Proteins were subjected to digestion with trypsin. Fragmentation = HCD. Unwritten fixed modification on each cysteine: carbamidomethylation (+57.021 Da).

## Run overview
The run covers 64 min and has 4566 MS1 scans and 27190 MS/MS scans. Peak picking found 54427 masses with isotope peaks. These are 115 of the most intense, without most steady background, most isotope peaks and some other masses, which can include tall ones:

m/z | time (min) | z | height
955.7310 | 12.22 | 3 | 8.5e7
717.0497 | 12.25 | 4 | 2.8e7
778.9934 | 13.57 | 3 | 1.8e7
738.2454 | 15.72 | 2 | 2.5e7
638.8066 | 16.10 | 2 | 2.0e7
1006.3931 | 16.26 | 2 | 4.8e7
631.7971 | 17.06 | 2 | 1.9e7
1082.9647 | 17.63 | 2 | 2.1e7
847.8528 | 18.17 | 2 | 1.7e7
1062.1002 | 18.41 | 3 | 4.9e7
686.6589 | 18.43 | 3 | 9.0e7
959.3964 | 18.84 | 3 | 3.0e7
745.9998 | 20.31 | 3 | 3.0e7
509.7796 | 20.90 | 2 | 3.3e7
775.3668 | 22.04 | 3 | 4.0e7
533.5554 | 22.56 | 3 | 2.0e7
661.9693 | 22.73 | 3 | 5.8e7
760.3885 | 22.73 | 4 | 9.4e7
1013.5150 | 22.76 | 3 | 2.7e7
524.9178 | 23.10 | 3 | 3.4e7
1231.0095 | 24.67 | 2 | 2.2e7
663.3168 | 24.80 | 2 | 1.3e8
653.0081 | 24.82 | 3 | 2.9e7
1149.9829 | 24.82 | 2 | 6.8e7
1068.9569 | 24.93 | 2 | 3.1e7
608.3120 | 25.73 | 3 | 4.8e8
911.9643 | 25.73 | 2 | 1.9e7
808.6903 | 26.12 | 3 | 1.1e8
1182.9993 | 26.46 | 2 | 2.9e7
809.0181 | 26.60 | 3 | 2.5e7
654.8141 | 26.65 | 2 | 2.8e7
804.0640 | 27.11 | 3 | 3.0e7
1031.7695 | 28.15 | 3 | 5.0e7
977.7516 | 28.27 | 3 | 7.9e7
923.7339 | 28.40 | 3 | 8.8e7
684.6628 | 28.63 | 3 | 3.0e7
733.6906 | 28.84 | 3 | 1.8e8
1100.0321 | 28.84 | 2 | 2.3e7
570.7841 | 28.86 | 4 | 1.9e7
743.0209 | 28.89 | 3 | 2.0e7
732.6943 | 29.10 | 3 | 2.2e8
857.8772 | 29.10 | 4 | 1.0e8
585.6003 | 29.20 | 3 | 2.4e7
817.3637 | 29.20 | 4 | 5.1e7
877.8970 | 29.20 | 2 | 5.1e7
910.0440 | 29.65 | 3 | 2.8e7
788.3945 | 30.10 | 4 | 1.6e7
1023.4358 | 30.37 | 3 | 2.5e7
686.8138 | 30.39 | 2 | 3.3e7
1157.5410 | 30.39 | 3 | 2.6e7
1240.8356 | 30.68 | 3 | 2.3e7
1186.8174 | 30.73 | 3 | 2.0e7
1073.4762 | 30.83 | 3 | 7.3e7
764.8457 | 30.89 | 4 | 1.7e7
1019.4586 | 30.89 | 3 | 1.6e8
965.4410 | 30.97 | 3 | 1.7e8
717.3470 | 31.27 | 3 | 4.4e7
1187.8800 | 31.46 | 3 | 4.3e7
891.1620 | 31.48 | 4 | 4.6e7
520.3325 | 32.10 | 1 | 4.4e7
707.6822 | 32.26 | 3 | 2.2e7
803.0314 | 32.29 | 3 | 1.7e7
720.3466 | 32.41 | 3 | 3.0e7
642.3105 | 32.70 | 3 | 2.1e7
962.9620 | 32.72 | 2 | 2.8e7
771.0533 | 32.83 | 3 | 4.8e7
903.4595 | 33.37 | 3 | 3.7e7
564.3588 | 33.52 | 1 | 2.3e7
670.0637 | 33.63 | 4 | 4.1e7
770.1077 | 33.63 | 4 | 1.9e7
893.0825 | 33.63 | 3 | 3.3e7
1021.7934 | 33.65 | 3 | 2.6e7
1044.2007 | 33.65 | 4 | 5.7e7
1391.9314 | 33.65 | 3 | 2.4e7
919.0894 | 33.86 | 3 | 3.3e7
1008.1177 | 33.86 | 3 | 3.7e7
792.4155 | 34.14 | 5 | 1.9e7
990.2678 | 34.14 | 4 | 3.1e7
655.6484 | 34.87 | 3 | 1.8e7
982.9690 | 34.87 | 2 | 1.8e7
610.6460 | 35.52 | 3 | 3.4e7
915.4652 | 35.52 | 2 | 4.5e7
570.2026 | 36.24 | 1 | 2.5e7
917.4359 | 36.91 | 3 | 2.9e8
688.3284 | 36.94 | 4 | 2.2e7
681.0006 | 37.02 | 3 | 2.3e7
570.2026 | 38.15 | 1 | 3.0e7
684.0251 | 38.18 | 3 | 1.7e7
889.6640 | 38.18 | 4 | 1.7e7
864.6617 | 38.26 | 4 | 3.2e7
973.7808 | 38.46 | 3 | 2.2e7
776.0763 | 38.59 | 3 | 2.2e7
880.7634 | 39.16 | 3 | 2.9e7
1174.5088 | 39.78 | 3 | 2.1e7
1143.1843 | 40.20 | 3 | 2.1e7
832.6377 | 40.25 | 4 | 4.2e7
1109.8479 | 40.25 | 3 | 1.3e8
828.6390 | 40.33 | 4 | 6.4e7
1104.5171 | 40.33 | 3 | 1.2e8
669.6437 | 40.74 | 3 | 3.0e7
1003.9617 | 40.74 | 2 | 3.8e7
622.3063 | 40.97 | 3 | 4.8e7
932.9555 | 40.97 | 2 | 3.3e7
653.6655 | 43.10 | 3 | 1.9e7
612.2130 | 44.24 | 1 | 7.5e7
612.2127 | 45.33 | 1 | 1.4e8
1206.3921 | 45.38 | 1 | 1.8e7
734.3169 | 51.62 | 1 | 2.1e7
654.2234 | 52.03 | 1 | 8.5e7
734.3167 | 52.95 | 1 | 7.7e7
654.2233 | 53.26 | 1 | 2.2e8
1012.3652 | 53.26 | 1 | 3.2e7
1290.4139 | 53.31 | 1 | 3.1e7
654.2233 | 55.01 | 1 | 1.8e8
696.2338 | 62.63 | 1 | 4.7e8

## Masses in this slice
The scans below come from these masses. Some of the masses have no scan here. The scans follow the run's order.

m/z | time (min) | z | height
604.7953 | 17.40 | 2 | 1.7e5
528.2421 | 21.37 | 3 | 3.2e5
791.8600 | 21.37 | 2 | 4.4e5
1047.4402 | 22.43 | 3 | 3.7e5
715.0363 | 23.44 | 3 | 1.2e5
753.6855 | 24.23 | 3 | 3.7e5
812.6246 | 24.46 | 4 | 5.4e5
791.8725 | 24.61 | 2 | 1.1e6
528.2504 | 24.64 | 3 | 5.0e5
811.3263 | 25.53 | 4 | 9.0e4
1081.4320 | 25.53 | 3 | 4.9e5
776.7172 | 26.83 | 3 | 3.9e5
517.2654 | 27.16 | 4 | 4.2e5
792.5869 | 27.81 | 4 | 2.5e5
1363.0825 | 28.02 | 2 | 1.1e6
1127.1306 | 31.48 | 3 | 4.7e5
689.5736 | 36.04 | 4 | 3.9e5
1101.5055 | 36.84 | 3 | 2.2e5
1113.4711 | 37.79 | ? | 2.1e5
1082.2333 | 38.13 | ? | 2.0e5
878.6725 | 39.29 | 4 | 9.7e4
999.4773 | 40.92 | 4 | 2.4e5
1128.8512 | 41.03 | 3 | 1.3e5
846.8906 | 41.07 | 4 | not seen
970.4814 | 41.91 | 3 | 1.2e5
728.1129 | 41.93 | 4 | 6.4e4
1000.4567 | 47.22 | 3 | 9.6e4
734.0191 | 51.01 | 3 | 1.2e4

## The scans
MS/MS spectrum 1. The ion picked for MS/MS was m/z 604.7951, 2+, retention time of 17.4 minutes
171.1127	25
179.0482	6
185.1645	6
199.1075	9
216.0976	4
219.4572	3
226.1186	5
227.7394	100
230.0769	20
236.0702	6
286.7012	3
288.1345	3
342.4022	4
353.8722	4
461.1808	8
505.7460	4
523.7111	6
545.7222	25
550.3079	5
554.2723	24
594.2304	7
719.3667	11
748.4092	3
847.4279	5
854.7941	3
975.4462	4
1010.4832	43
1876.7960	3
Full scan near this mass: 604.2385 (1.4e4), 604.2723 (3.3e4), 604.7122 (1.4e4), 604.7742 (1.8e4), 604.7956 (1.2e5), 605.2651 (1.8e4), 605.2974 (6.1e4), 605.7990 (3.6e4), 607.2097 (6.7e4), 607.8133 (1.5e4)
Possible identities: not identified

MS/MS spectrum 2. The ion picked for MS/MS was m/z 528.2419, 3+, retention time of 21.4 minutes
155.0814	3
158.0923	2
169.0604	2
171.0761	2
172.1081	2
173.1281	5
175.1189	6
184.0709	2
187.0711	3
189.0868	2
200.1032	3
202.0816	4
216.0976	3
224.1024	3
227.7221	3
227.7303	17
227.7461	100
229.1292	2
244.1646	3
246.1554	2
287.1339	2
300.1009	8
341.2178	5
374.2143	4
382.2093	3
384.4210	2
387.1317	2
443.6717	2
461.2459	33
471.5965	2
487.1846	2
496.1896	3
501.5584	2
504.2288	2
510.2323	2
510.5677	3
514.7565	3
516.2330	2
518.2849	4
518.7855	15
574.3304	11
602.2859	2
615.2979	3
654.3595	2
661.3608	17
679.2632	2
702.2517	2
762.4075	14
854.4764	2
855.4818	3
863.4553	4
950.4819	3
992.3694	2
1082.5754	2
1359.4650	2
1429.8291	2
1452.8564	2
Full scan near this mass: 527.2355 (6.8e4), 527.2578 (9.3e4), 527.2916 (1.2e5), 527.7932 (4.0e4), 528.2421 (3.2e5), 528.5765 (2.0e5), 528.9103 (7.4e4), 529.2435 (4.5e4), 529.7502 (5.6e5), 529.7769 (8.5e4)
Possible identities:
  EGMSNNSTTSISQAR: almost certain
Explained peaks: 461.2459 [y4], 661.3608 [y6], 762.4075 [y7], 574.3304 [y5], 300.1009 [b3-H2O], 175.1189 [y1], 374.2143 [y3], 863.4553 [y8], 187.0711 [b2], 950.4819 [y9], 158.0923 [y1-NH3], 246.1554 [y2], 702.2517 [b7-H2O], 169.0604 [b2-H2O], 992.3694 [b10-NH3], 229.1292 [y2-NH3], 287.1339 [int(SQA)], 387.1317 [b4-H2O]

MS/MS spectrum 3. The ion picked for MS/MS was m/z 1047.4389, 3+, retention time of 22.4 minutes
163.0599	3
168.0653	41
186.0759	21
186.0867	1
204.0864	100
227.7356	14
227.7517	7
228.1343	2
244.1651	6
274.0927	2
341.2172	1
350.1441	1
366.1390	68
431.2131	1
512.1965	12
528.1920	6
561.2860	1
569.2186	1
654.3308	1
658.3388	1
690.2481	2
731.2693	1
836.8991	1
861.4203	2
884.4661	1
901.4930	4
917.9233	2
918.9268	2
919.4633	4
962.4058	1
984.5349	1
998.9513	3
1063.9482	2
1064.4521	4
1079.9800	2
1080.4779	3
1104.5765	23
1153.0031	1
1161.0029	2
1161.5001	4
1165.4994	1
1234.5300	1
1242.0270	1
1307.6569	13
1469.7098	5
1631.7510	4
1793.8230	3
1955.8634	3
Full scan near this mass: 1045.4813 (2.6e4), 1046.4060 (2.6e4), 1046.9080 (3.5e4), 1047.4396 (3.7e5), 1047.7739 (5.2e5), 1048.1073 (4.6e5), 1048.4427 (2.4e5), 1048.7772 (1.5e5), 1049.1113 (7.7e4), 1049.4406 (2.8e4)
Possible identities:
  LNLTTDPK carrying about 2239 Da of N-glycan of unsettled composition: highly likely
Explained peaks: 204.0864 [ox HexNAc], 366.1390 [ox HexHexNAc], 168.0653 [ox HexNAc-2H2O], 1104.5765 [Y1], 186.0759 [ox HexNAc-H2O], 1307.6569 [Y2], 512.1965 [ox HexHexNAcFuc], 528.1920 [ox Hex2HexNAc], 244.1651 [y2], 1469.7098 [Y3], 901.4930 [Y0], 1631.7510 [Y4], 1793.8230 [Y5], 228.1343 [b2], 658.3388 [b6], 431.2131 [int(LTTD)], 341.2172 [b3], 561.2860 [y5], 654.3308 [Y2 2+]

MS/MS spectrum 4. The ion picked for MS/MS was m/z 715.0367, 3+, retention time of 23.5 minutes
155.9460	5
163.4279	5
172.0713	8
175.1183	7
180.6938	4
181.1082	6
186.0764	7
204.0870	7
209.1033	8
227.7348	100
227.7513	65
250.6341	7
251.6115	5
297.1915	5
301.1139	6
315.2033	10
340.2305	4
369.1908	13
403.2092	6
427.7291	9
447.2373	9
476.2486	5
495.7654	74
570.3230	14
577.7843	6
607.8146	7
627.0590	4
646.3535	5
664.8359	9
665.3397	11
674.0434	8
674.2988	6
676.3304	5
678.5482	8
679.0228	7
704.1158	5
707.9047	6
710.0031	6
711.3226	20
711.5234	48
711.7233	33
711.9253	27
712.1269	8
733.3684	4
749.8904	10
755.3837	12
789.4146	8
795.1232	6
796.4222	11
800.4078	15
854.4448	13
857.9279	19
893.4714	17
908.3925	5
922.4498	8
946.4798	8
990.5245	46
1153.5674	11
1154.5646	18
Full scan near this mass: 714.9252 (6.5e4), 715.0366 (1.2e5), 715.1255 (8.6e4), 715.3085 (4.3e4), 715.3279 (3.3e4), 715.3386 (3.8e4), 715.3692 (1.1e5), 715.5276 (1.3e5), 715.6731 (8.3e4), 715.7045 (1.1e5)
Possible identities:
  HAPPPPSAVNGQPPPEPSAPAK: highly likely
Explained peaks: 495.7654 [y10 2+], 990.5245 [y10], 893.4714 [y9], 570.3230 [y6], 369.1908 [b8-H2O 2+], 854.4448 [b9], 755.3837 [b8], 665.3397 [b14-H2O 2+], 796.4222 [y8], 1153.5674 [b12], 315.2033 [y3], 447.2373 [y9 2+], 427.7291 [b9 2+], 209.1033 [b2], 250.6341 [b5 2+], 181.1082 [a2], 403.2092 [b4], 476.2486 [int(PPPPS)], 297.1915 [y3-H2O]

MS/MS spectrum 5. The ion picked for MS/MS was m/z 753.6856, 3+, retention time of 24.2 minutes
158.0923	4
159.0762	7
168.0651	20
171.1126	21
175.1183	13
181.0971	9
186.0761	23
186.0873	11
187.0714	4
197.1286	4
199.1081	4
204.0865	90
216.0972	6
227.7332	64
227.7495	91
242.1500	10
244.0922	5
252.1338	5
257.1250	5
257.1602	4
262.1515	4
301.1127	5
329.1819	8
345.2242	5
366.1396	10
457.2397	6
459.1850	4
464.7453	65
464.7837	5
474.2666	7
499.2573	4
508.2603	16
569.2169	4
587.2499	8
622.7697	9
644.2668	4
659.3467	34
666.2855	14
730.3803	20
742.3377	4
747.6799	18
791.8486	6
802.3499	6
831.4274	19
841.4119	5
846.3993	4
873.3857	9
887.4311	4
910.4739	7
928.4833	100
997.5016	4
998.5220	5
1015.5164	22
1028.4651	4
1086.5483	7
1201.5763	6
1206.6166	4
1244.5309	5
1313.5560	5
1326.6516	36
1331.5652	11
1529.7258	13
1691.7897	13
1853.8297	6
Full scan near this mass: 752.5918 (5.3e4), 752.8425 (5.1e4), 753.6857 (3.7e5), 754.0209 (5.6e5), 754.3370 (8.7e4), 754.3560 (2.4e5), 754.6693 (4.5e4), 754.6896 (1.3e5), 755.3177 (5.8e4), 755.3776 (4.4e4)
Possible identities:
  GLASQCANAGQDASPTAGQEAVR: almost certain
Explained peaks: 928.4833 [y9], 464.7453 [y9 2+], 659.3467 [y6], 1015.5164 [y10], 171.1126 [b2], 730.3803 [y7], 831.4274 [y8], 747.6799 [parent-H2O 3+], 508.2603 [y10 2+], 175.1183 [y1], 186.0873 [int(AN)], 1331.5652 [b14], 242.1500 [b3], 873.3857 [b9], 181.0971 [int(PT-H2O)], 329.1819 [b4], 474.2666 [y4], 910.4739 [y9-H2O], 1086.5483 [y11], 159.0762 [int(AS)], 216.0972 [int(SQ)], 1201.5763 [y12], 802.3499 [b8], 457.2397 [b5], 345.2242 [y3], 1244.5309 [b13], 257.1250 [int(ANA)], 301.1127 [int(GQD)], 1313.5560 [b14-H2O], 244.0922 [int(QD)], 199.1081 [int(PT)], 158.0923 [y1-NH3], 257.1602 [y2-NH3], 997.5016 [y10-H2O], 499.2573 [y10-H2O 2+], 187.0714 [int(DA)]

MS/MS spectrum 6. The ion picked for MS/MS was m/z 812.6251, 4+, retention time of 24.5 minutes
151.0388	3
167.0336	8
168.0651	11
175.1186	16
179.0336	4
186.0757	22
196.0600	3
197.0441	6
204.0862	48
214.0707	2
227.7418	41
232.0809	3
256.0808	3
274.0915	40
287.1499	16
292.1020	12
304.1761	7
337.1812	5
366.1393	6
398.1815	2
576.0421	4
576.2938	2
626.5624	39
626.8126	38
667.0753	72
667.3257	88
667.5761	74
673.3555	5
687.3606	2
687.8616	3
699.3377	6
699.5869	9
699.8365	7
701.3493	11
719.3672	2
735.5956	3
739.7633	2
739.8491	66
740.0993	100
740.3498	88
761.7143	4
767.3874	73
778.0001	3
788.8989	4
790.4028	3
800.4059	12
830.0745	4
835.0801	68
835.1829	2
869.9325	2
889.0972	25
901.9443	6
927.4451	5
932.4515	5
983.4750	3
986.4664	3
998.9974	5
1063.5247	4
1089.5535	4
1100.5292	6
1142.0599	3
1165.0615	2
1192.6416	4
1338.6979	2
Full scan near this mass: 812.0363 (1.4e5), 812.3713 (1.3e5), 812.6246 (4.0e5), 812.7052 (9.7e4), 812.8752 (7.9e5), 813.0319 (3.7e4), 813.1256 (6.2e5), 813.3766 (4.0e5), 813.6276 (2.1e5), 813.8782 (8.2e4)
Possible identities: not identified

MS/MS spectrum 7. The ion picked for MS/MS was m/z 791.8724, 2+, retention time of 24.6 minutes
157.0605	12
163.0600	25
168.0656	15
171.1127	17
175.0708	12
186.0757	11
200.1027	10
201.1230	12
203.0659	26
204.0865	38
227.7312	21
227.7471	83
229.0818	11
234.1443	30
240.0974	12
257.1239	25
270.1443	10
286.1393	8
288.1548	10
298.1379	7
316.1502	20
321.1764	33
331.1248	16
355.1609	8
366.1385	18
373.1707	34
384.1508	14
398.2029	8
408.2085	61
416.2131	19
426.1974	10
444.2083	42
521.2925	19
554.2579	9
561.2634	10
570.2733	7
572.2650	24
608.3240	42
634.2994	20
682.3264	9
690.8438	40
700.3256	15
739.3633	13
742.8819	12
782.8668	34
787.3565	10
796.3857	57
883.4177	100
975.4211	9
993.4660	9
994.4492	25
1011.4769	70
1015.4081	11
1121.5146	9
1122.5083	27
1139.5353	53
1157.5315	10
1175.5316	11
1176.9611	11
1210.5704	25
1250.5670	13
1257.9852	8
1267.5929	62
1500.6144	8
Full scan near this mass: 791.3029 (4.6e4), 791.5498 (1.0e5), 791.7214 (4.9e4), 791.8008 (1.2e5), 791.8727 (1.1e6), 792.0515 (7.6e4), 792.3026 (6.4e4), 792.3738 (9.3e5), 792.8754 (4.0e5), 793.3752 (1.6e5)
Possible identities:
  SDIGAQQSGMSLSSSK: almost certain
Explained peaks: 883.4177 [y9], 1011.4769 [y10], 1267.5929 [y13], 408.2085 [y4], 796.3857 [y8], 1139.5353 [y11], 608.3240 [y6], 444.2083 [b5], 690.8438 [y14 2+], 373.1707 [b4], 782.8668 [parent-H2O 2+], 321.1764 [y3], 234.1443 [y2], 1122.5083 [y11-NH3], 203.0659 [b2], 1210.5704 [y12], 257.1239 [int(QQ)], 994.4492 [y10-NH3], 572.2650 [b6], 316.1502 [b3], 634.2994 [y13 2+], 521.2925 [y5], 416.2131 [a5], 171.1127 [int(IG)], 700.3256 [b7], 739.3633 [y7], 1250.5670 [y13-NH3], 201.1230 [int(SL)], 175.0708 [a2], 1175.5316 [b12], 200.1027 [int(AQ)], 426.1974 [b5-H2O], 561.2634 [y11-H2O 2+], 1157.5315 [b12-H2O], 787.3565 [b8], 288.1548 [a3], 993.4660 [y10-H2O], 1121.5146 [y11-H2O], 554.2579 [b6-H2O], 975.4211 [b10], 355.1609 [b4-H2O], 286.1393 [int(DIG)], 298.1379 [b3-H2O], 570.2733 [y11 2+]

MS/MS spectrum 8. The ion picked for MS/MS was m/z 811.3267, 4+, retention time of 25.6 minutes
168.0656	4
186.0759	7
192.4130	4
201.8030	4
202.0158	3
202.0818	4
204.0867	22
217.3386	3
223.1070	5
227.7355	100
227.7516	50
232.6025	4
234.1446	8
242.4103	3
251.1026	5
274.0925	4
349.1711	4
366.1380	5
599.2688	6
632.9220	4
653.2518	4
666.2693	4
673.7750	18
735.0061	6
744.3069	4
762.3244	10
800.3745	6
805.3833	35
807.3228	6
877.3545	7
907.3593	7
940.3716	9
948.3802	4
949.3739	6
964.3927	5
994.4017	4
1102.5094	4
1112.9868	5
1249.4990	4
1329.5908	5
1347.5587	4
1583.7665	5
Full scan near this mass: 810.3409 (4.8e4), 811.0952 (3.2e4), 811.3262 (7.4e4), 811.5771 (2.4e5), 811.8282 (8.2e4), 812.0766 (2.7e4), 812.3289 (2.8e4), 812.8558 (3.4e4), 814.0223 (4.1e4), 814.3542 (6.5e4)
Possible identities:
  GYGHGQGSYSSYSNSYNSPGGGGGSDYSYDSK: highly likely
Explained peaks: 673.7750 [y14 2+], 762.3244 [y6], 940.3716 [b18-NH3 2+], 234.1446 [y2], 907.3593 [b9], 877.3545 [y7], 599.2688 [y5], 964.3927 [y8], 202.0818 [int(GGS)], 1249.4990 [y13], 994.4017 [b10], 666.2693 [b13 2+], 349.1711 [y3], 744.3069 [b8]

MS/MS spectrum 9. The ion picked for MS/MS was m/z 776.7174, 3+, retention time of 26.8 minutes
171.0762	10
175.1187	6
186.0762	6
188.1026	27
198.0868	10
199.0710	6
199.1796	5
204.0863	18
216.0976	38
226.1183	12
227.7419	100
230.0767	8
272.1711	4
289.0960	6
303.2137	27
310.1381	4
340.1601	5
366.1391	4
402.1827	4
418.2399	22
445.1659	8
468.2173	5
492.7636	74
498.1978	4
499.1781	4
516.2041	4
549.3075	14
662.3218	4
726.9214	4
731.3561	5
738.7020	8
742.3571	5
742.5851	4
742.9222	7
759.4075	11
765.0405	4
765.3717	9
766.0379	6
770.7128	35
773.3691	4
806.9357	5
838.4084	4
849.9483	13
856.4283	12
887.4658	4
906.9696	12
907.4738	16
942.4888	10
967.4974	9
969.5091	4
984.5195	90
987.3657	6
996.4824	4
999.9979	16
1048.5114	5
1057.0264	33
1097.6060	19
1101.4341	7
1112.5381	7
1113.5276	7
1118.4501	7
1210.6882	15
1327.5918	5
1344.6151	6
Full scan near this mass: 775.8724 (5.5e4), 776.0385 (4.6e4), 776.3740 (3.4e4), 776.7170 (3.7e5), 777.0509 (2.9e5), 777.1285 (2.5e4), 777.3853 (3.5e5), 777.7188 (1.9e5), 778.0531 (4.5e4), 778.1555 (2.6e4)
Possible identities:
  NTNDANSCQIIIPQNQVN(deam)RK: highly likely
Explained peaks: 984.5195 [y8], 492.7636 [y8 2+], 216.0976 [b2], 770.7128 [parent-H2O 3+], 1057.0264 [y18 2+], 303.2137 [y2], 188.1026 [a2], 418.2399 [y3], 1097.6060 [y9], 907.4738 [y15 2+ isotope], 999.9979 [y17 2+], 1210.6882 [y10], 549.3075 [y9 2+], 849.9483 [y14 2+], 226.1183 [int(PQ)], 906.9696 [y15 2+], 759.4075 [y6], 198.0868 [b2-H2O], 942.4888 [y16 2+], 967.4974 [y8-NH3], 230.0767 [int(ND)], 738.7020 [y19 3+], 445.1659 [b4], 1118.4501 [b10], 1344.6151 [b12], 199.0710 [b2-NH3], 289.0960 [int(CQ)], 1048.5114 [y18-NH3 2+], 340.1601 [int(PQN)], 1327.5918 [b12-NH3], 468.2173 [int(PQNQ)], 499.1781 [b5-NH3], 516.2041 [b5], 887.4658 [y7], 498.1978 [b5-H2O], 402.1827 [int(CQI)]

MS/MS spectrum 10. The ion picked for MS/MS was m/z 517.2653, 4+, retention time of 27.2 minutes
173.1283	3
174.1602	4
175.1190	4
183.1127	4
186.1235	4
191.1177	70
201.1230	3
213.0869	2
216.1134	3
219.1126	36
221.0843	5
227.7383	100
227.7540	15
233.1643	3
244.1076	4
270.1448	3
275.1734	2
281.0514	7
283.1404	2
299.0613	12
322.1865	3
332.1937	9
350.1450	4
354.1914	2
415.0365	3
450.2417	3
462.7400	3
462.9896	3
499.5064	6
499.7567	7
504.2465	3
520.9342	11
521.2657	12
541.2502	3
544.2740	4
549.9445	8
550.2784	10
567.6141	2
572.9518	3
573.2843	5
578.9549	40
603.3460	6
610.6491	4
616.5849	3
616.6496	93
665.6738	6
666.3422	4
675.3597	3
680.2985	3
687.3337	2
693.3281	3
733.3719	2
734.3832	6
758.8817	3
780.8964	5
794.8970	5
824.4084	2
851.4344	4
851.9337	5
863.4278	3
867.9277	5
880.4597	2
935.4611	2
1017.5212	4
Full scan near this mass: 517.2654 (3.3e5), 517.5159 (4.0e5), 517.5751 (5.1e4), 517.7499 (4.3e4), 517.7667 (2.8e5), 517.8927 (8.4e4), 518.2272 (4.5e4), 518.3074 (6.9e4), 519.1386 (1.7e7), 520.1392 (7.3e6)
Possible identities:
  AFLSSPDHLNRPINGN(deam)GKQ: more likely than not
  AFLSSPDHLNRPIN(deam)GNGKQ: less likely
Same sequence; the site is what is uncertain.
Explained peaks, taking the likeliest candidate: 616.6496 [y17 3+], 191.1177 [a2], 578.9549 [b16 3+], 219.1126 [b2], 521.2657 [y14 3+ isotope], 520.9342 [y14 3+], 550.2784 [y15 3+ isotope], 332.1937 [b3], 549.9445 [y15 3+], 499.7567 [y18 4+ isotope], 665.6738 [y18 3+], 499.5064 [y18 4+], 780.8964 [y14 2+], 867.9277 [b16 2+], 183.1127 [int(LS-H2O)], 244.1076 [y5-NH3 2+], 350.1450 [int(PDH)], 186.1235 [int(GK)], 666.3422 [y12-NH3 2+], 450.2417 [y12 3+], 201.1230 [int(LS)], 504.2465 [y5], 462.9896 [y17 4+ isotope], 462.7400 [y17 4+], 173.1283 [int(LS-CO)], 213.0869 [int(PD)], 275.1734 [y2], 824.4084 [y15 2+], 733.3719 [int(PDHLNR)]

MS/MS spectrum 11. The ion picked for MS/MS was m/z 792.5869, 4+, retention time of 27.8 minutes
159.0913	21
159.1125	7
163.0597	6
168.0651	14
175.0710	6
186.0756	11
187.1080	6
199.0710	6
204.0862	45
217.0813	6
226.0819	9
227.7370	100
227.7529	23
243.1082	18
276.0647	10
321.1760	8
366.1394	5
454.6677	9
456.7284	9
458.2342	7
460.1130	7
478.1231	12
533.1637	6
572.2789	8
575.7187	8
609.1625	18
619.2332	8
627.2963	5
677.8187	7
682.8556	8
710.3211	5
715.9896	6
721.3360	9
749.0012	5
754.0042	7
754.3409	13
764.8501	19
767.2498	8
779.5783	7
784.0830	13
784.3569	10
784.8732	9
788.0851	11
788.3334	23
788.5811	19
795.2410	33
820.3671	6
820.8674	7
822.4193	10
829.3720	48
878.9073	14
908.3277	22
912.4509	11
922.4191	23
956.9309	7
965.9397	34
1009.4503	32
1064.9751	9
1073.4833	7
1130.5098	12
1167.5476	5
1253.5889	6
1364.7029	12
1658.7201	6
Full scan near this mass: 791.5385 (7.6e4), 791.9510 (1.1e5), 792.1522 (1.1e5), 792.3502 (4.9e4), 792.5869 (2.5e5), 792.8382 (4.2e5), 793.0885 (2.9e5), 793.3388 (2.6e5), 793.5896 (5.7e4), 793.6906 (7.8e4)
Possible identities:
  CDSDMWINQSSSVESSTSSQEHLNHSSK: almost certain
Explained peaks: 829.3720 [y15 2+], 965.9397 [y18 2+], 795.2410 [b6], 1009.4503 [y19 2+], 788.3334 [parent-NH3 4+], 922.4191 [y17 2+], 908.3277 [b7], 159.0913 [immonium W], 764.8501 [y14 2+], 788.5811 [parent-NH3 4+ isotope], 609.1625 [b5], 243.1082 [int(NQ)], 878.9073 [y16 2+], 754.3409 [y21 3+ isotope], 1130.5098 [y21 2+], 478.1231 [b4], 788.0851 [parent-H2O 4+], 276.0647 [b2], 822.4193 [y7], 721.3360 [y13 2+], 1064.9751 [y20-NH3 2+], 767.2498 [a6], 321.1760 [y3], 572.2789 [y5], 820.8674 [y15-H2O 2+ isotope], 956.9309 [y18-H2O 2+], 754.0042 [y21 3+], 1073.4833 [y20 2+], 677.8187 [y12 2+], 458.2342 [y4], 460.1130 [b4-H2O], 159.1125 [int(SV-CO)], 199.0710 [int(ES-H2O)], 217.0813 [int(ES)], 820.3671 [y15-H2O 2+], 715.9896 [y20 3+], 187.1080 [int(SV)], 175.0710 [int(SS)], 1253.5889 [y11], 627.2963 [y11 2+]

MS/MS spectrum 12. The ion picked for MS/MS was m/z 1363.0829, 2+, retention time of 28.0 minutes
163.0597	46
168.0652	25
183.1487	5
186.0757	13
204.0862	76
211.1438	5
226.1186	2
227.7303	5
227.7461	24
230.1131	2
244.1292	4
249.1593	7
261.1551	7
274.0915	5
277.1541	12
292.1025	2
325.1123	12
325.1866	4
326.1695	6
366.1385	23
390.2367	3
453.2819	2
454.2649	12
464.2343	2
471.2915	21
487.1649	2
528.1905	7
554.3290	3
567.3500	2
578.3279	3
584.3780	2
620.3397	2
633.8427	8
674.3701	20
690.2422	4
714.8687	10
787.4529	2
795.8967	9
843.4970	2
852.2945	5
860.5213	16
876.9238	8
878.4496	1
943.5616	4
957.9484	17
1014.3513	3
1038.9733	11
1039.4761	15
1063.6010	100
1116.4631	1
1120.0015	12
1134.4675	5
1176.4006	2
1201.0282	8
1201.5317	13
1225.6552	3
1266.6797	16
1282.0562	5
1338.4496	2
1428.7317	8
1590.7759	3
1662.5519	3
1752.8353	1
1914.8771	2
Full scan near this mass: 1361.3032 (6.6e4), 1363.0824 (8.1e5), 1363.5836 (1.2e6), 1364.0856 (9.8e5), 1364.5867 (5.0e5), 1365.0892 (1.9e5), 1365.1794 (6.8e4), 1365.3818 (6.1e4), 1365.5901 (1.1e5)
Possible identities: none found

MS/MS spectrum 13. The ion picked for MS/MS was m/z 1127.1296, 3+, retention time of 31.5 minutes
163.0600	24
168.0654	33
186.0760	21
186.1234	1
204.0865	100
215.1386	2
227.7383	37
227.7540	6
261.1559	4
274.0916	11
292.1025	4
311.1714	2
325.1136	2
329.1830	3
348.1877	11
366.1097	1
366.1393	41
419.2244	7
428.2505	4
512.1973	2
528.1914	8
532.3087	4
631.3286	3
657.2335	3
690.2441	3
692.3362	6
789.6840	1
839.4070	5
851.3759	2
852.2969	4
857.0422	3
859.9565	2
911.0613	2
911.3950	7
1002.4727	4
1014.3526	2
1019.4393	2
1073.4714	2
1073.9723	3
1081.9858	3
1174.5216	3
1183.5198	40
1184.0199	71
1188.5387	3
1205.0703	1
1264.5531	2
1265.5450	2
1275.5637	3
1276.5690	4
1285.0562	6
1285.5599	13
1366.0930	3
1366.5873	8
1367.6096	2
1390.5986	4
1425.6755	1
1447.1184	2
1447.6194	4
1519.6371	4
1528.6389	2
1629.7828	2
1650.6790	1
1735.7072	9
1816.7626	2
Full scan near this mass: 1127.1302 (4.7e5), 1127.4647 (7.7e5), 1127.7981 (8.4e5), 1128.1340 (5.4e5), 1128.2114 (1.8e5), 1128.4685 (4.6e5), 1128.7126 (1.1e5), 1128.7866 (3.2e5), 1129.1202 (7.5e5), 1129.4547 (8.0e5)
Possible identities:
  ITNVSEEDSGEYFCLASNK plus an N-glycan near 1216 Da; its composition is open: highly likely
Explained peaks: 204.0865 [ox HexNAc], 1184.0199 [Y1 2+ isotope], 366.1393 [ox HexHexNAc], 1183.5198 [Y1 2+], 168.0654 [ox HexNAc-2H2O], 186.0760 [ox HexNAc-H2O], 1285.5599 [Y2 2+ isotope], 348.1877 [y3], 1735.7072 [y15], 1366.5873 [Y3 2+ isotope], 528.1914 [ox Hex2HexNAc], 419.2244 [y4], 911.3950 [Y3 3+ isotope], 1285.0562 [Y2 2+], 692.3362 [y6], 839.4070 [y7], 261.1559 [y2], 428.2505 [b4], 1002.4727 [y8], 1390.5986 [y12], 1447.6194 [Y4 2+ isotope], 1276.5690 [y11 isotope], 1519.6371 [y13], 532.3087 [y5], 1275.5637 [y11], 1366.0930 [Y3 2+], 1081.9858 [Y0 2+], 857.0422 [Y2 3+], 1188.5387 [y10], 329.1830 [b3], 911.0613 [Y3 3+], 215.1386 [b2], 1447.1184 [Y4 2+], 311.1714 [b3-H2O], 1816.7626 [y16-H2O]

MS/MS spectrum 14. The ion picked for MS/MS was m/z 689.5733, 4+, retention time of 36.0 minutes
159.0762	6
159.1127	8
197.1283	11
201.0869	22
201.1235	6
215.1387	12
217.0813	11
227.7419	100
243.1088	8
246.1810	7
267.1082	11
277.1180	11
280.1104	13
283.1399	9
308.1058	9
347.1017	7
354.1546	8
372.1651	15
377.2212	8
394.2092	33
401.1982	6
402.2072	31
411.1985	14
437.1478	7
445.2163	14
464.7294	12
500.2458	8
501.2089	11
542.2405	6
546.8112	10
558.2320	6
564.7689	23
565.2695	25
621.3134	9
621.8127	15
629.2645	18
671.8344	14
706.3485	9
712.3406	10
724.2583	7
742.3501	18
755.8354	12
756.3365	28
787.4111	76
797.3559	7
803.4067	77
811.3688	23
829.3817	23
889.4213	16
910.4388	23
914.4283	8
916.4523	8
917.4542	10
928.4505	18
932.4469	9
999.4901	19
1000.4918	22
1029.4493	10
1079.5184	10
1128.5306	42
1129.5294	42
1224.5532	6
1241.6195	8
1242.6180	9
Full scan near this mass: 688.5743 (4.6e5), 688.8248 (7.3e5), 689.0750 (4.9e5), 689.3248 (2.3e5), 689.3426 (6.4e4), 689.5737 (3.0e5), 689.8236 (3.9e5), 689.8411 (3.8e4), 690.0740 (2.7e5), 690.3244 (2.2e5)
Possible identities:
  AYHEQLSVAEITSSCFEPNSQMVK: almost certain
Explained peaks: 803.4067 [y7], 1129.5294 [b10 isotope], 1128.5306 [b10], 402.2072 [y7 2+], 565.2695 [b10 2+ isotope], 811.3688 [b7-H2O], 564.7689 [b10 2+], 829.3817 [b7], 910.4388 [b8-H2O], 201.0869 [int(AE)], 1000.4918 [b9 isotope], 999.4901 [b9], 742.3501 [b6], 928.4505 [b8], 629.2645 [b5], 372.1651 [b3], 671.8344 [b12 2+], 280.1104 [int(CF-CO)], 215.1387 [int(IT)], 464.7294 [b8 2+], 267.1082 [int(HE)], 501.2089 [b4], 277.1180 [int(FE)], 197.1283 [int(IT-H2O)], 1079.5184 [y9], 621.3134 [b11 2+], 1242.6180 [b11 isotope], 932.4469 [y8], 706.3485 [y6], 308.1058 [int(CF)], 500.2458 [b9 2+], 377.2212 [y3], 1241.6195 [b11], 354.1546 [b3-H2O], 437.1478 [int(CFE)], 246.1810 [y2], 201.1235 [int(LS)], 558.2320 [int(YHEQ)]

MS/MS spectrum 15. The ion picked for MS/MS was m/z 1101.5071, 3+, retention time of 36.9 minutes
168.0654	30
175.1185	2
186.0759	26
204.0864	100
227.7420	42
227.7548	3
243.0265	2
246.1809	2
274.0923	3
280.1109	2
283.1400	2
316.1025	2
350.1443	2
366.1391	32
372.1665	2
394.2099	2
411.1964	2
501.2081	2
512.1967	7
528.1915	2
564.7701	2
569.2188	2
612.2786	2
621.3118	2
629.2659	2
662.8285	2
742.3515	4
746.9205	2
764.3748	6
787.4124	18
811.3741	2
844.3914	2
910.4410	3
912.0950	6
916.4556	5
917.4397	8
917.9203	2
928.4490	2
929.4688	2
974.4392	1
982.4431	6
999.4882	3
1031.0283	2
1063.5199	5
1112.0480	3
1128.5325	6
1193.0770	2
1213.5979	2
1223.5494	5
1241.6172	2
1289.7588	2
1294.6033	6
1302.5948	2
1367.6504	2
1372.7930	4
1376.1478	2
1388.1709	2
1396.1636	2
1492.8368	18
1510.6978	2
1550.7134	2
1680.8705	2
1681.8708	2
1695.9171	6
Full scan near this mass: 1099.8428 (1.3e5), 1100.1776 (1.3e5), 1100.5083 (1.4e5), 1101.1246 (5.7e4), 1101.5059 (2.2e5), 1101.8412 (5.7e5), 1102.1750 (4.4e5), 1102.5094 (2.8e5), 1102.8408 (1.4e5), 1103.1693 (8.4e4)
Possible identities:
  AYHEQLSVAEITSSCFEPNSQM(ox)VKCDPR picked at isotope +3: about even
  AYHEQLSVAEITSSCFEPNSQMVKCDP(ox)R picked at isotope +3: less likely
  AYHEQLSVAEITSSCFEP(ox)NSQMVKCDPR picked at isotope +3: less likely
Same sequence; the site is what is uncertain.
Explained peaks, taking the likeliest candidate: 1128.5325 [b10], 742.3515 [b6], 999.4882 [b9], 910.4410 [b8-H2O], 1241.6172 [b11], 621.3118 [b11 2+], 372.1665 [b3], 175.1185 [y1], 564.7701 [b10 2+], 501.2081 [b4], 629.2659 [b5], 662.8285 [b12-H2O 2+], 928.4490 [b8], 811.3741 [b7-H2O]

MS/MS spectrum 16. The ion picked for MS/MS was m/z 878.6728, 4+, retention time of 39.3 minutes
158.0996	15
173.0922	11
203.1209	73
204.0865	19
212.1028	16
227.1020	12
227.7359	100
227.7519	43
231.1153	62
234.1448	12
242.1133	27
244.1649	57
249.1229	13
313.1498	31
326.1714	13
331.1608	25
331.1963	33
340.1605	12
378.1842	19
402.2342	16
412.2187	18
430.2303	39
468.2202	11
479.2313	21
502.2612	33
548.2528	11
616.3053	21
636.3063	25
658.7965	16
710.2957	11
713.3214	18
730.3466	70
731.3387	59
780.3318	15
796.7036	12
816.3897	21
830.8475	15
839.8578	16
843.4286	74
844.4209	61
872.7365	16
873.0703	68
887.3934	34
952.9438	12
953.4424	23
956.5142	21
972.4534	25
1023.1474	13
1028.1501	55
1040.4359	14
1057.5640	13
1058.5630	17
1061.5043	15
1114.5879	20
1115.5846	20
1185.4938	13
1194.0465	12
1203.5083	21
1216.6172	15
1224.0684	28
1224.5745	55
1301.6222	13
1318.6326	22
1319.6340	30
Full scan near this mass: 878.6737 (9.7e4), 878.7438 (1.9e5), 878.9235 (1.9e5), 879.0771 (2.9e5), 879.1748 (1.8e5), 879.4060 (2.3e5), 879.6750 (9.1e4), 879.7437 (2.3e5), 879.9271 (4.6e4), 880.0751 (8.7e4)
Possible identities:
  ATSAVPAPNQQPEVFCNQIFINNEWHDAVSK: about even
Explained peaks: 730.3466 [y12 2+], 1028.1501 [y26 3+], 1224.5745 [y20 2+ isotope], 430.2303 [b5], 313.1498 [b4-H2O], 1224.0684 [y20 2+], 242.1133 [b3-H2O], 331.1608 [b4], 636.3063 [int(PAPNQQ)], 953.4424 [y8-H2O], 816.3897 [y20 3+], 412.2187 [b5-H2O], 402.2342 [a5], 1061.5043 [y17 2+], 326.1714 [int(PEV)], 340.1605 [int(PNQ)], 234.1448 [y2], 468.2202 [int(PNQQ)], 173.0922 [b2]

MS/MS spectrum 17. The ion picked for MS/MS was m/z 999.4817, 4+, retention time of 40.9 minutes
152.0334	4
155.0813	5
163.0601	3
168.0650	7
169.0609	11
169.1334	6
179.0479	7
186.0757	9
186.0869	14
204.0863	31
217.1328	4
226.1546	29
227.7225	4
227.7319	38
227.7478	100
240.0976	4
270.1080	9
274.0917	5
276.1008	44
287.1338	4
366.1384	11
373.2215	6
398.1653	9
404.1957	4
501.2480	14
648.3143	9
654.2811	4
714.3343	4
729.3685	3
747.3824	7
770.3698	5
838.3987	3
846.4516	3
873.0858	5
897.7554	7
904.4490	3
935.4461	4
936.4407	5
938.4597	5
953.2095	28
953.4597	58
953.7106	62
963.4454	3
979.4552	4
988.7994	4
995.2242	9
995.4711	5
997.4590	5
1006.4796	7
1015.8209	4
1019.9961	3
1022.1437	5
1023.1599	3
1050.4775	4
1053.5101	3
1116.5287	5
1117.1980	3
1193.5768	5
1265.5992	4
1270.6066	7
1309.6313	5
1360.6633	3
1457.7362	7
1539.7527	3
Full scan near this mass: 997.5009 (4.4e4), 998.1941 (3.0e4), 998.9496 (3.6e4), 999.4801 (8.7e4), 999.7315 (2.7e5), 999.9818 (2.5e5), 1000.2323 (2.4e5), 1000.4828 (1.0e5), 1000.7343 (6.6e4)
Possible identities:
  GQPGDQQQLTEPVPFHTQPFSHYGQALCVVFPKPC: highly likely
Explained peaks: 953.7106 [y33 4+ 2nd isotope], 953.4597 [y33 4+ isotope], 276.1008 [y2], 953.2095 [y33 4+], 501.2480 [y4], 186.0869 [b2], 169.0609 [b2-NH3], 648.3143 [y5], 398.1653 [int(QPGD)], 270.1080 [int(PGD)], 995.2242 [parent-NH3 4+], 1006.4796 [y8], 747.3824 [y6], 1270.6066 [y33 3+], 179.0479 [y1], 373.2215 [int(FPK)], 873.0858 [y22 3+], 995.4711 [y17-NH3 2+], 938.4597 [y24 3+], 1116.5287 [b30 3+], 404.1957 [y3], 654.2811 [int(PGDQQQ)], 1050.4775 [b28 3+], 846.4516 [y7], 838.3987 [y14 2+]

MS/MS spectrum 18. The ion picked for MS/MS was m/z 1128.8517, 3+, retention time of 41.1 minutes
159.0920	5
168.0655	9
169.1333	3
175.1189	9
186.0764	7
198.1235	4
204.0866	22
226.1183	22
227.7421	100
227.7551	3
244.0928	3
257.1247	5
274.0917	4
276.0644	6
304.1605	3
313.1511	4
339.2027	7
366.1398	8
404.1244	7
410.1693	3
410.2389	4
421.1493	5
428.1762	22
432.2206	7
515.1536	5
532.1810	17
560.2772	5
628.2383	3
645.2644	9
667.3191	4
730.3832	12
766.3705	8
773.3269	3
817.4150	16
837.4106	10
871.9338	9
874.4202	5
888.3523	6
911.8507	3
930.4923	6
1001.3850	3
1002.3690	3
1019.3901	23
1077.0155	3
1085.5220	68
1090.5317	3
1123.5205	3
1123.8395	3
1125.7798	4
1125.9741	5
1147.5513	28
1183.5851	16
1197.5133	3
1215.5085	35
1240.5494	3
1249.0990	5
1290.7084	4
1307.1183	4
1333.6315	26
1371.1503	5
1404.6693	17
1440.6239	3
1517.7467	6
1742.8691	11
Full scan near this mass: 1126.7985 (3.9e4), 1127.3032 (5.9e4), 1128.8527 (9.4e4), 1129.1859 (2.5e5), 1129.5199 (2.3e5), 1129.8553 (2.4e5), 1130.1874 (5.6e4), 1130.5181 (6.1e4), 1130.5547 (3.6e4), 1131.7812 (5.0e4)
Possible identities:
  CDQQIQDMPVPQSDPQLAWGCISGLQQER: almost certain
Explained peaks: 1085.5220 [y19 2+], 1215.5085 [b10], 1147.5513 [y10], 1333.6315 [y11], 1019.3901 [b8], 226.1183 [int(PQ)], 428.1762 [int(PQSD)], 1404.6693 [y12], 532.1810 [b4], 1183.5851 [y21 2+], 817.4150 [y7], 730.3832 [y6], 1742.8691 [y15], 645.2644 [b5], 871.9338 [y15 2+], 175.1189 [y1], 432.2206 [y3], 339.2027 [int(PQL)], 404.1244 [b3], 888.3523 [b7], 276.0644 [b2], 1517.7467 [y13], 930.4923 [y8], 560.2772 [y4], 515.1536 [b4-NH3], 257.1247 [int(QQ)], 159.0920 [immonium W], 1249.0990 [y22 2+], 667.3191 [y11 2+], 313.1511 [int(PQS)], 198.1235 [int(PQ-CO)], 410.2389 [int(PQLA)], 1197.5133 [b10-H2O], 1440.6239 [b12], 1077.0155 [y19-NH3 2+], 244.0928 [int(DQ)], 1090.5317 [y9], 1002.3690 [b8-NH3], 628.2383 [b5-NH3], 1001.3850 [b8-H2O], 304.1605 [y2], 773.3269 [b6]

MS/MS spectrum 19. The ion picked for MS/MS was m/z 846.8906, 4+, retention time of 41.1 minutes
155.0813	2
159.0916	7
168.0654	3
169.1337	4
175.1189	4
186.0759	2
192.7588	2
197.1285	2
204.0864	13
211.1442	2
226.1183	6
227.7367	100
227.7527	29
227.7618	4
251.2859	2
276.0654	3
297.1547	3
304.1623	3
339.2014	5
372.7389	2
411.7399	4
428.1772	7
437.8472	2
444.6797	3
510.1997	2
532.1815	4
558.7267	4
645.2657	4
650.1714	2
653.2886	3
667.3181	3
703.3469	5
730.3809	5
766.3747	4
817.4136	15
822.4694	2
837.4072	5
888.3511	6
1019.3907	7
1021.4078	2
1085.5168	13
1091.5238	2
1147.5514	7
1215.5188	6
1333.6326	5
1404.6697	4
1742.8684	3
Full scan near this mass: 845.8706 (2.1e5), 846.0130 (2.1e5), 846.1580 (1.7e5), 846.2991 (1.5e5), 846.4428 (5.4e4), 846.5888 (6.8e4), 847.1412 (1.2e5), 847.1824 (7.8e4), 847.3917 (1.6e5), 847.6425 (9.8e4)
The same neutral mass as scan 18, in a different charge state and at about the same time. Shared peaks include that scan's y6, y7, y10, y11, y11 2+, y12, y15 and y19 2+.
Possible identities:
  CDQQIQDMPVPQSDPQLAWGCISGLQQER: almost certain
Explained peaks: 817.4136 [y7], 1085.5168 [y19 2+], 159.0916 [immonium W], 1019.3907 [b8], 1147.5514 [y10], 428.1772 [int(PQSD)], 888.3511 [b7], 1215.5188 [b10], 730.3809 [y6], 1333.6326 [y11], 339.2014 [int(PQL)], 1404.6697 [y12], 532.1815 [b4], 645.2657 [b5], 175.1189 [y1], 653.2886 [int(PQSDPQ)], 667.3181 [y11 2+], 1742.8684 [y15], 304.1623 [y2], 276.0654 [b2]

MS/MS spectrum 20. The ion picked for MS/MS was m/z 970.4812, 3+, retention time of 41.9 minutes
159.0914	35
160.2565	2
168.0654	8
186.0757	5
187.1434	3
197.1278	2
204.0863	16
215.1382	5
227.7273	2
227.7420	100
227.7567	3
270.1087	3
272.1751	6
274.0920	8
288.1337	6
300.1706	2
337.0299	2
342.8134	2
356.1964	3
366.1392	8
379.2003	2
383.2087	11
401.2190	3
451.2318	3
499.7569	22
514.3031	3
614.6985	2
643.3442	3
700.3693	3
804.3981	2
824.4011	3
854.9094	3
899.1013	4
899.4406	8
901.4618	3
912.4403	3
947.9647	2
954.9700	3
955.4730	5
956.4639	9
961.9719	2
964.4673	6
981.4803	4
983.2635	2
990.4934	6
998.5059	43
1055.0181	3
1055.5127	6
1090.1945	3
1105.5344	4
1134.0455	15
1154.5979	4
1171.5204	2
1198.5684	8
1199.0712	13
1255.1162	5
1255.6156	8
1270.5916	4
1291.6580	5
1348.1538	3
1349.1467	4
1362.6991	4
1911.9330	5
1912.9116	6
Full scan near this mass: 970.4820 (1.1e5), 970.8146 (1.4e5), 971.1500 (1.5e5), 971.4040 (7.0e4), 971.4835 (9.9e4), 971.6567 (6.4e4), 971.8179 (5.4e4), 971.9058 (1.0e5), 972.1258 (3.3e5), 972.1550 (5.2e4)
Possible identities:
  ITWLEGTEASLSCVAHGVPPPSVSCVR: almost certain
Explained peaks: 998.5059 [y9], 159.0914 [immonium W], 499.7569 [y9 2+], 1134.0455 [y22 2+], 1199.0712 [y23 2+ isotope], 383.2087 [b3-H2O], 956.4639 [b18 2+], 1255.6156 [y24 2+ isotope], 899.4406 [y25 3+ isotope], 1198.5684 [y23 2+], 272.1751 [int(WL-CO)], 990.4934 [y19 2+], 288.1337 [int(TW)], 1055.5127 [y20 2+ isotope], 964.4673 [parent-H2O 3+], 1911.9330 [b18], 215.1382 [b2], 955.4730 [y18 2+ isotope], 1291.6580 [y12], 1255.1162 [y24 2+], 1105.5344 [y21 2+], 899.1013 [y25 3+], 981.4803 [y9-NH3], 1362.6991 [y13], 1154.5979 [y11], 854.9094 [y16 2+], 954.9700 [y18 2+], 187.1434 [a2], 451.2318 [y8 2+], 901.4618 [y8], 1348.1538 [y25 2+], 514.3031 [b4], 643.3442 [b5], 401.2190 [b3], 912.4403 [b8-H2O], 1055.0181 [y20 2+], 700.3693 [b6], 300.1706 [int(WL)], 197.1278 [b2-H2O], 804.3981 [y7], 379.2003 [int(PPPS)]

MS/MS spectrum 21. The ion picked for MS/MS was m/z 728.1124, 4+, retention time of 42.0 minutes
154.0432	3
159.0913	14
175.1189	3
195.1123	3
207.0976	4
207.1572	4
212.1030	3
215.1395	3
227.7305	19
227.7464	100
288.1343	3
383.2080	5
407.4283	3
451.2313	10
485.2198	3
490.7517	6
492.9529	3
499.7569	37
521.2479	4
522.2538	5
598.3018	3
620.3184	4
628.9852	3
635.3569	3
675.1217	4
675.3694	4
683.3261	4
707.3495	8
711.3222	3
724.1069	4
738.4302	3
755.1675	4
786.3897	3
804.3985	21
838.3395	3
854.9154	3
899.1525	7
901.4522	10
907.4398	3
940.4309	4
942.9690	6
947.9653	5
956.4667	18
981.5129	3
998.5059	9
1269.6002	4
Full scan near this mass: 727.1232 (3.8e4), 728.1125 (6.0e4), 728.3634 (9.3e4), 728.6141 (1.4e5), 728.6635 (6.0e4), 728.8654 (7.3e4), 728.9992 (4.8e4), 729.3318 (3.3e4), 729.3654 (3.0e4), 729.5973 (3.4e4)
Same neutral mass as scan 20, at another charge and at about the same time. Recurring here: that scan's b2, b18 2+, y7, y8, y8 2+, y9, y9 2+ and y16 2+.
Possible identities:
  ITWLEGTEASLSCVAHGVPPPSVSCVR: highly likely
Explained peaks: 499.7569 [y9 2+], 804.3985 [y7], 956.4667 [b18 2+], 159.0913 [immonium W], 451.2313 [y8 2+], 901.4522 [y8], 998.5059 [y9], 707.3495 [y6], 490.7517 [y9-H2O 2+], 383.2080 [b3-H2O], 620.3184 [y5], 521.2479 [y4], 175.1189 [y1], 854.9154 [y16 2+], 786.3897 [y7-H2O], 215.1395 [b2], 195.1123 [int(PP)], 288.1343 [int(TW)]

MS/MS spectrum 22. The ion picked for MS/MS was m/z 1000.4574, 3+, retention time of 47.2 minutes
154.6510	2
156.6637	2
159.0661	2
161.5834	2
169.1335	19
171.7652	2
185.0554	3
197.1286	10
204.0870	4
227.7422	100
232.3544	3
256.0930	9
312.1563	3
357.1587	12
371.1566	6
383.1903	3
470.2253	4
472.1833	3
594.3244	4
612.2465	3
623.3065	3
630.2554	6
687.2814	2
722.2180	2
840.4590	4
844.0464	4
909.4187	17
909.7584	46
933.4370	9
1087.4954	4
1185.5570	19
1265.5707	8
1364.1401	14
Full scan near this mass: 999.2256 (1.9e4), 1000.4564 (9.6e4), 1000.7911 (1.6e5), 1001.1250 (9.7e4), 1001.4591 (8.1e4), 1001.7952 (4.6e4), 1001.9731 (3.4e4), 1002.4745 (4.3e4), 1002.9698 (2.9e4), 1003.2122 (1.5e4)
Possible identities:
  DSAPVCPVDASGCFTEEVTHFVGQYVK: about even
Explained peaks: 909.7584 [y24 3+ isotope], 1185.5570 [y21 2+], 909.4187 [y24 3+], 357.1587 [int(PVC)], 256.0930 [b3-H2O], 1265.5707 [y22 2+], 371.1566 [b4], 630.2554 [b6], 594.3244 [y5], 470.2253 [b5], 840.4590 [y7], 1087.4954 [y19 2+], 312.1563 [int(PVD)], 472.1833 [int(CPVD)], 185.0554 [b2-H2O], 612.2465 [b6-H2O], 383.1903 [int(PVDA)]

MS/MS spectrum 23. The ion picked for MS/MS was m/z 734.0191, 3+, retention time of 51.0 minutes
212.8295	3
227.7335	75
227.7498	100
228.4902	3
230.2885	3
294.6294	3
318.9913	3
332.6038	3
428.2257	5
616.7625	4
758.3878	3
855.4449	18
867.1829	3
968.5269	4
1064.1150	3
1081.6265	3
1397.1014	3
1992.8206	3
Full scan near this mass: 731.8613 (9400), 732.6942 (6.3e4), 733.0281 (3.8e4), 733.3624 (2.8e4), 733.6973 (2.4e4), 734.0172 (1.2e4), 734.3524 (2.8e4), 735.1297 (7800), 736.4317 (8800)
Possible identities:
  ALQAEEM(ox)EQADLEVALSLHS: about even
  NTNDANSCQIIIPQNQVNR picked at isotope +1: less likely
More than one peptide fits the precursor and some of the fragments.
Explained peaks, taking the likeliest candidate: 855.4449 [y8], 428.2257 [y8 2+], 968.5269 [y9]

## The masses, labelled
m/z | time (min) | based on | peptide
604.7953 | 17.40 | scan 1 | unknown
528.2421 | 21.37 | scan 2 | EGMSNNSTTSISQAR
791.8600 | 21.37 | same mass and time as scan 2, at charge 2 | EGMSNNSTTSISQAR
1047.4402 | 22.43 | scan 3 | LNLTTDPK with an N-glycan of about 2239 Da, composition not settled
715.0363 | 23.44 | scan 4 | HAPPPPSAVNGQPPPEPSAPAK
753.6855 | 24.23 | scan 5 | GLASQCANAGQDASPTAGQEAVR
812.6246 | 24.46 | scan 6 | unknown
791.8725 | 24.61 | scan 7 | SDIGAQQSGMSLSSSK
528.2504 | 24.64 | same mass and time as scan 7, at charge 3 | SDIGAQQSGMSLSSSK
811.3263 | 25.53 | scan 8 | GYGHGQGSYSSYSNSYNSPGGGGGSDYSYDSK
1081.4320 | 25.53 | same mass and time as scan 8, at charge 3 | GYGHGQGSYSSYSNSYNSPGGGGGSDYSYDSK
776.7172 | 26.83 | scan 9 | NTNDANSCQIIIPQNQVN(deam)RK
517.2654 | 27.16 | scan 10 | AFLSSPDHLNRPINGN(deam)GKQ (site uncertain)
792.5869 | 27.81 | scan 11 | CDSDMWINQSSSVESSTSSQEHLNHSSK
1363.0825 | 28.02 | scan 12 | unknown
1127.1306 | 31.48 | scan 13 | ITNVSEEDSGEYFCLASNK plus an N-glycan near 1216 Da; its composition is open
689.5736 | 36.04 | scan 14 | AYHEQLSVAEITSSCFEPNSQMVK
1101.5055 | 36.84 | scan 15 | AYHEQLSVAEITSSCFEPNSQM(ox)VKCDPR picked at isotope +3 (site uncertain)
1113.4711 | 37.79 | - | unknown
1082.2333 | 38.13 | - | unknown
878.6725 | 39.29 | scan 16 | ATSAVPAPNQQPEVFCNQIFINNEWHDAVSK (uncertain)
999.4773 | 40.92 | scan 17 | GQPGDQQQLTEPVPFHTQPFSHYGQALCVVFPKPC
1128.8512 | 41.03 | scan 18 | CDQQIQDMPVPQSDPQLAWGCISGLQQER
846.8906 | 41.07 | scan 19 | CDQQIQDMPVPQSDPQLAWGCISGLQQER
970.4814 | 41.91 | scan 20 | ITWLEGTEASLSCVAHGVPPPSVSCVR
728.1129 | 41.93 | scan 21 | ITWLEGTEASLSCVAHGVPPPSVSCVR
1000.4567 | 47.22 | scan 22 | DSAPVCPVDASGCFTEEVTHFVGQYVK (uncertain)
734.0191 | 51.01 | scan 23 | ALQAEEM(ox)EQADLEVALSLHS (uncertain)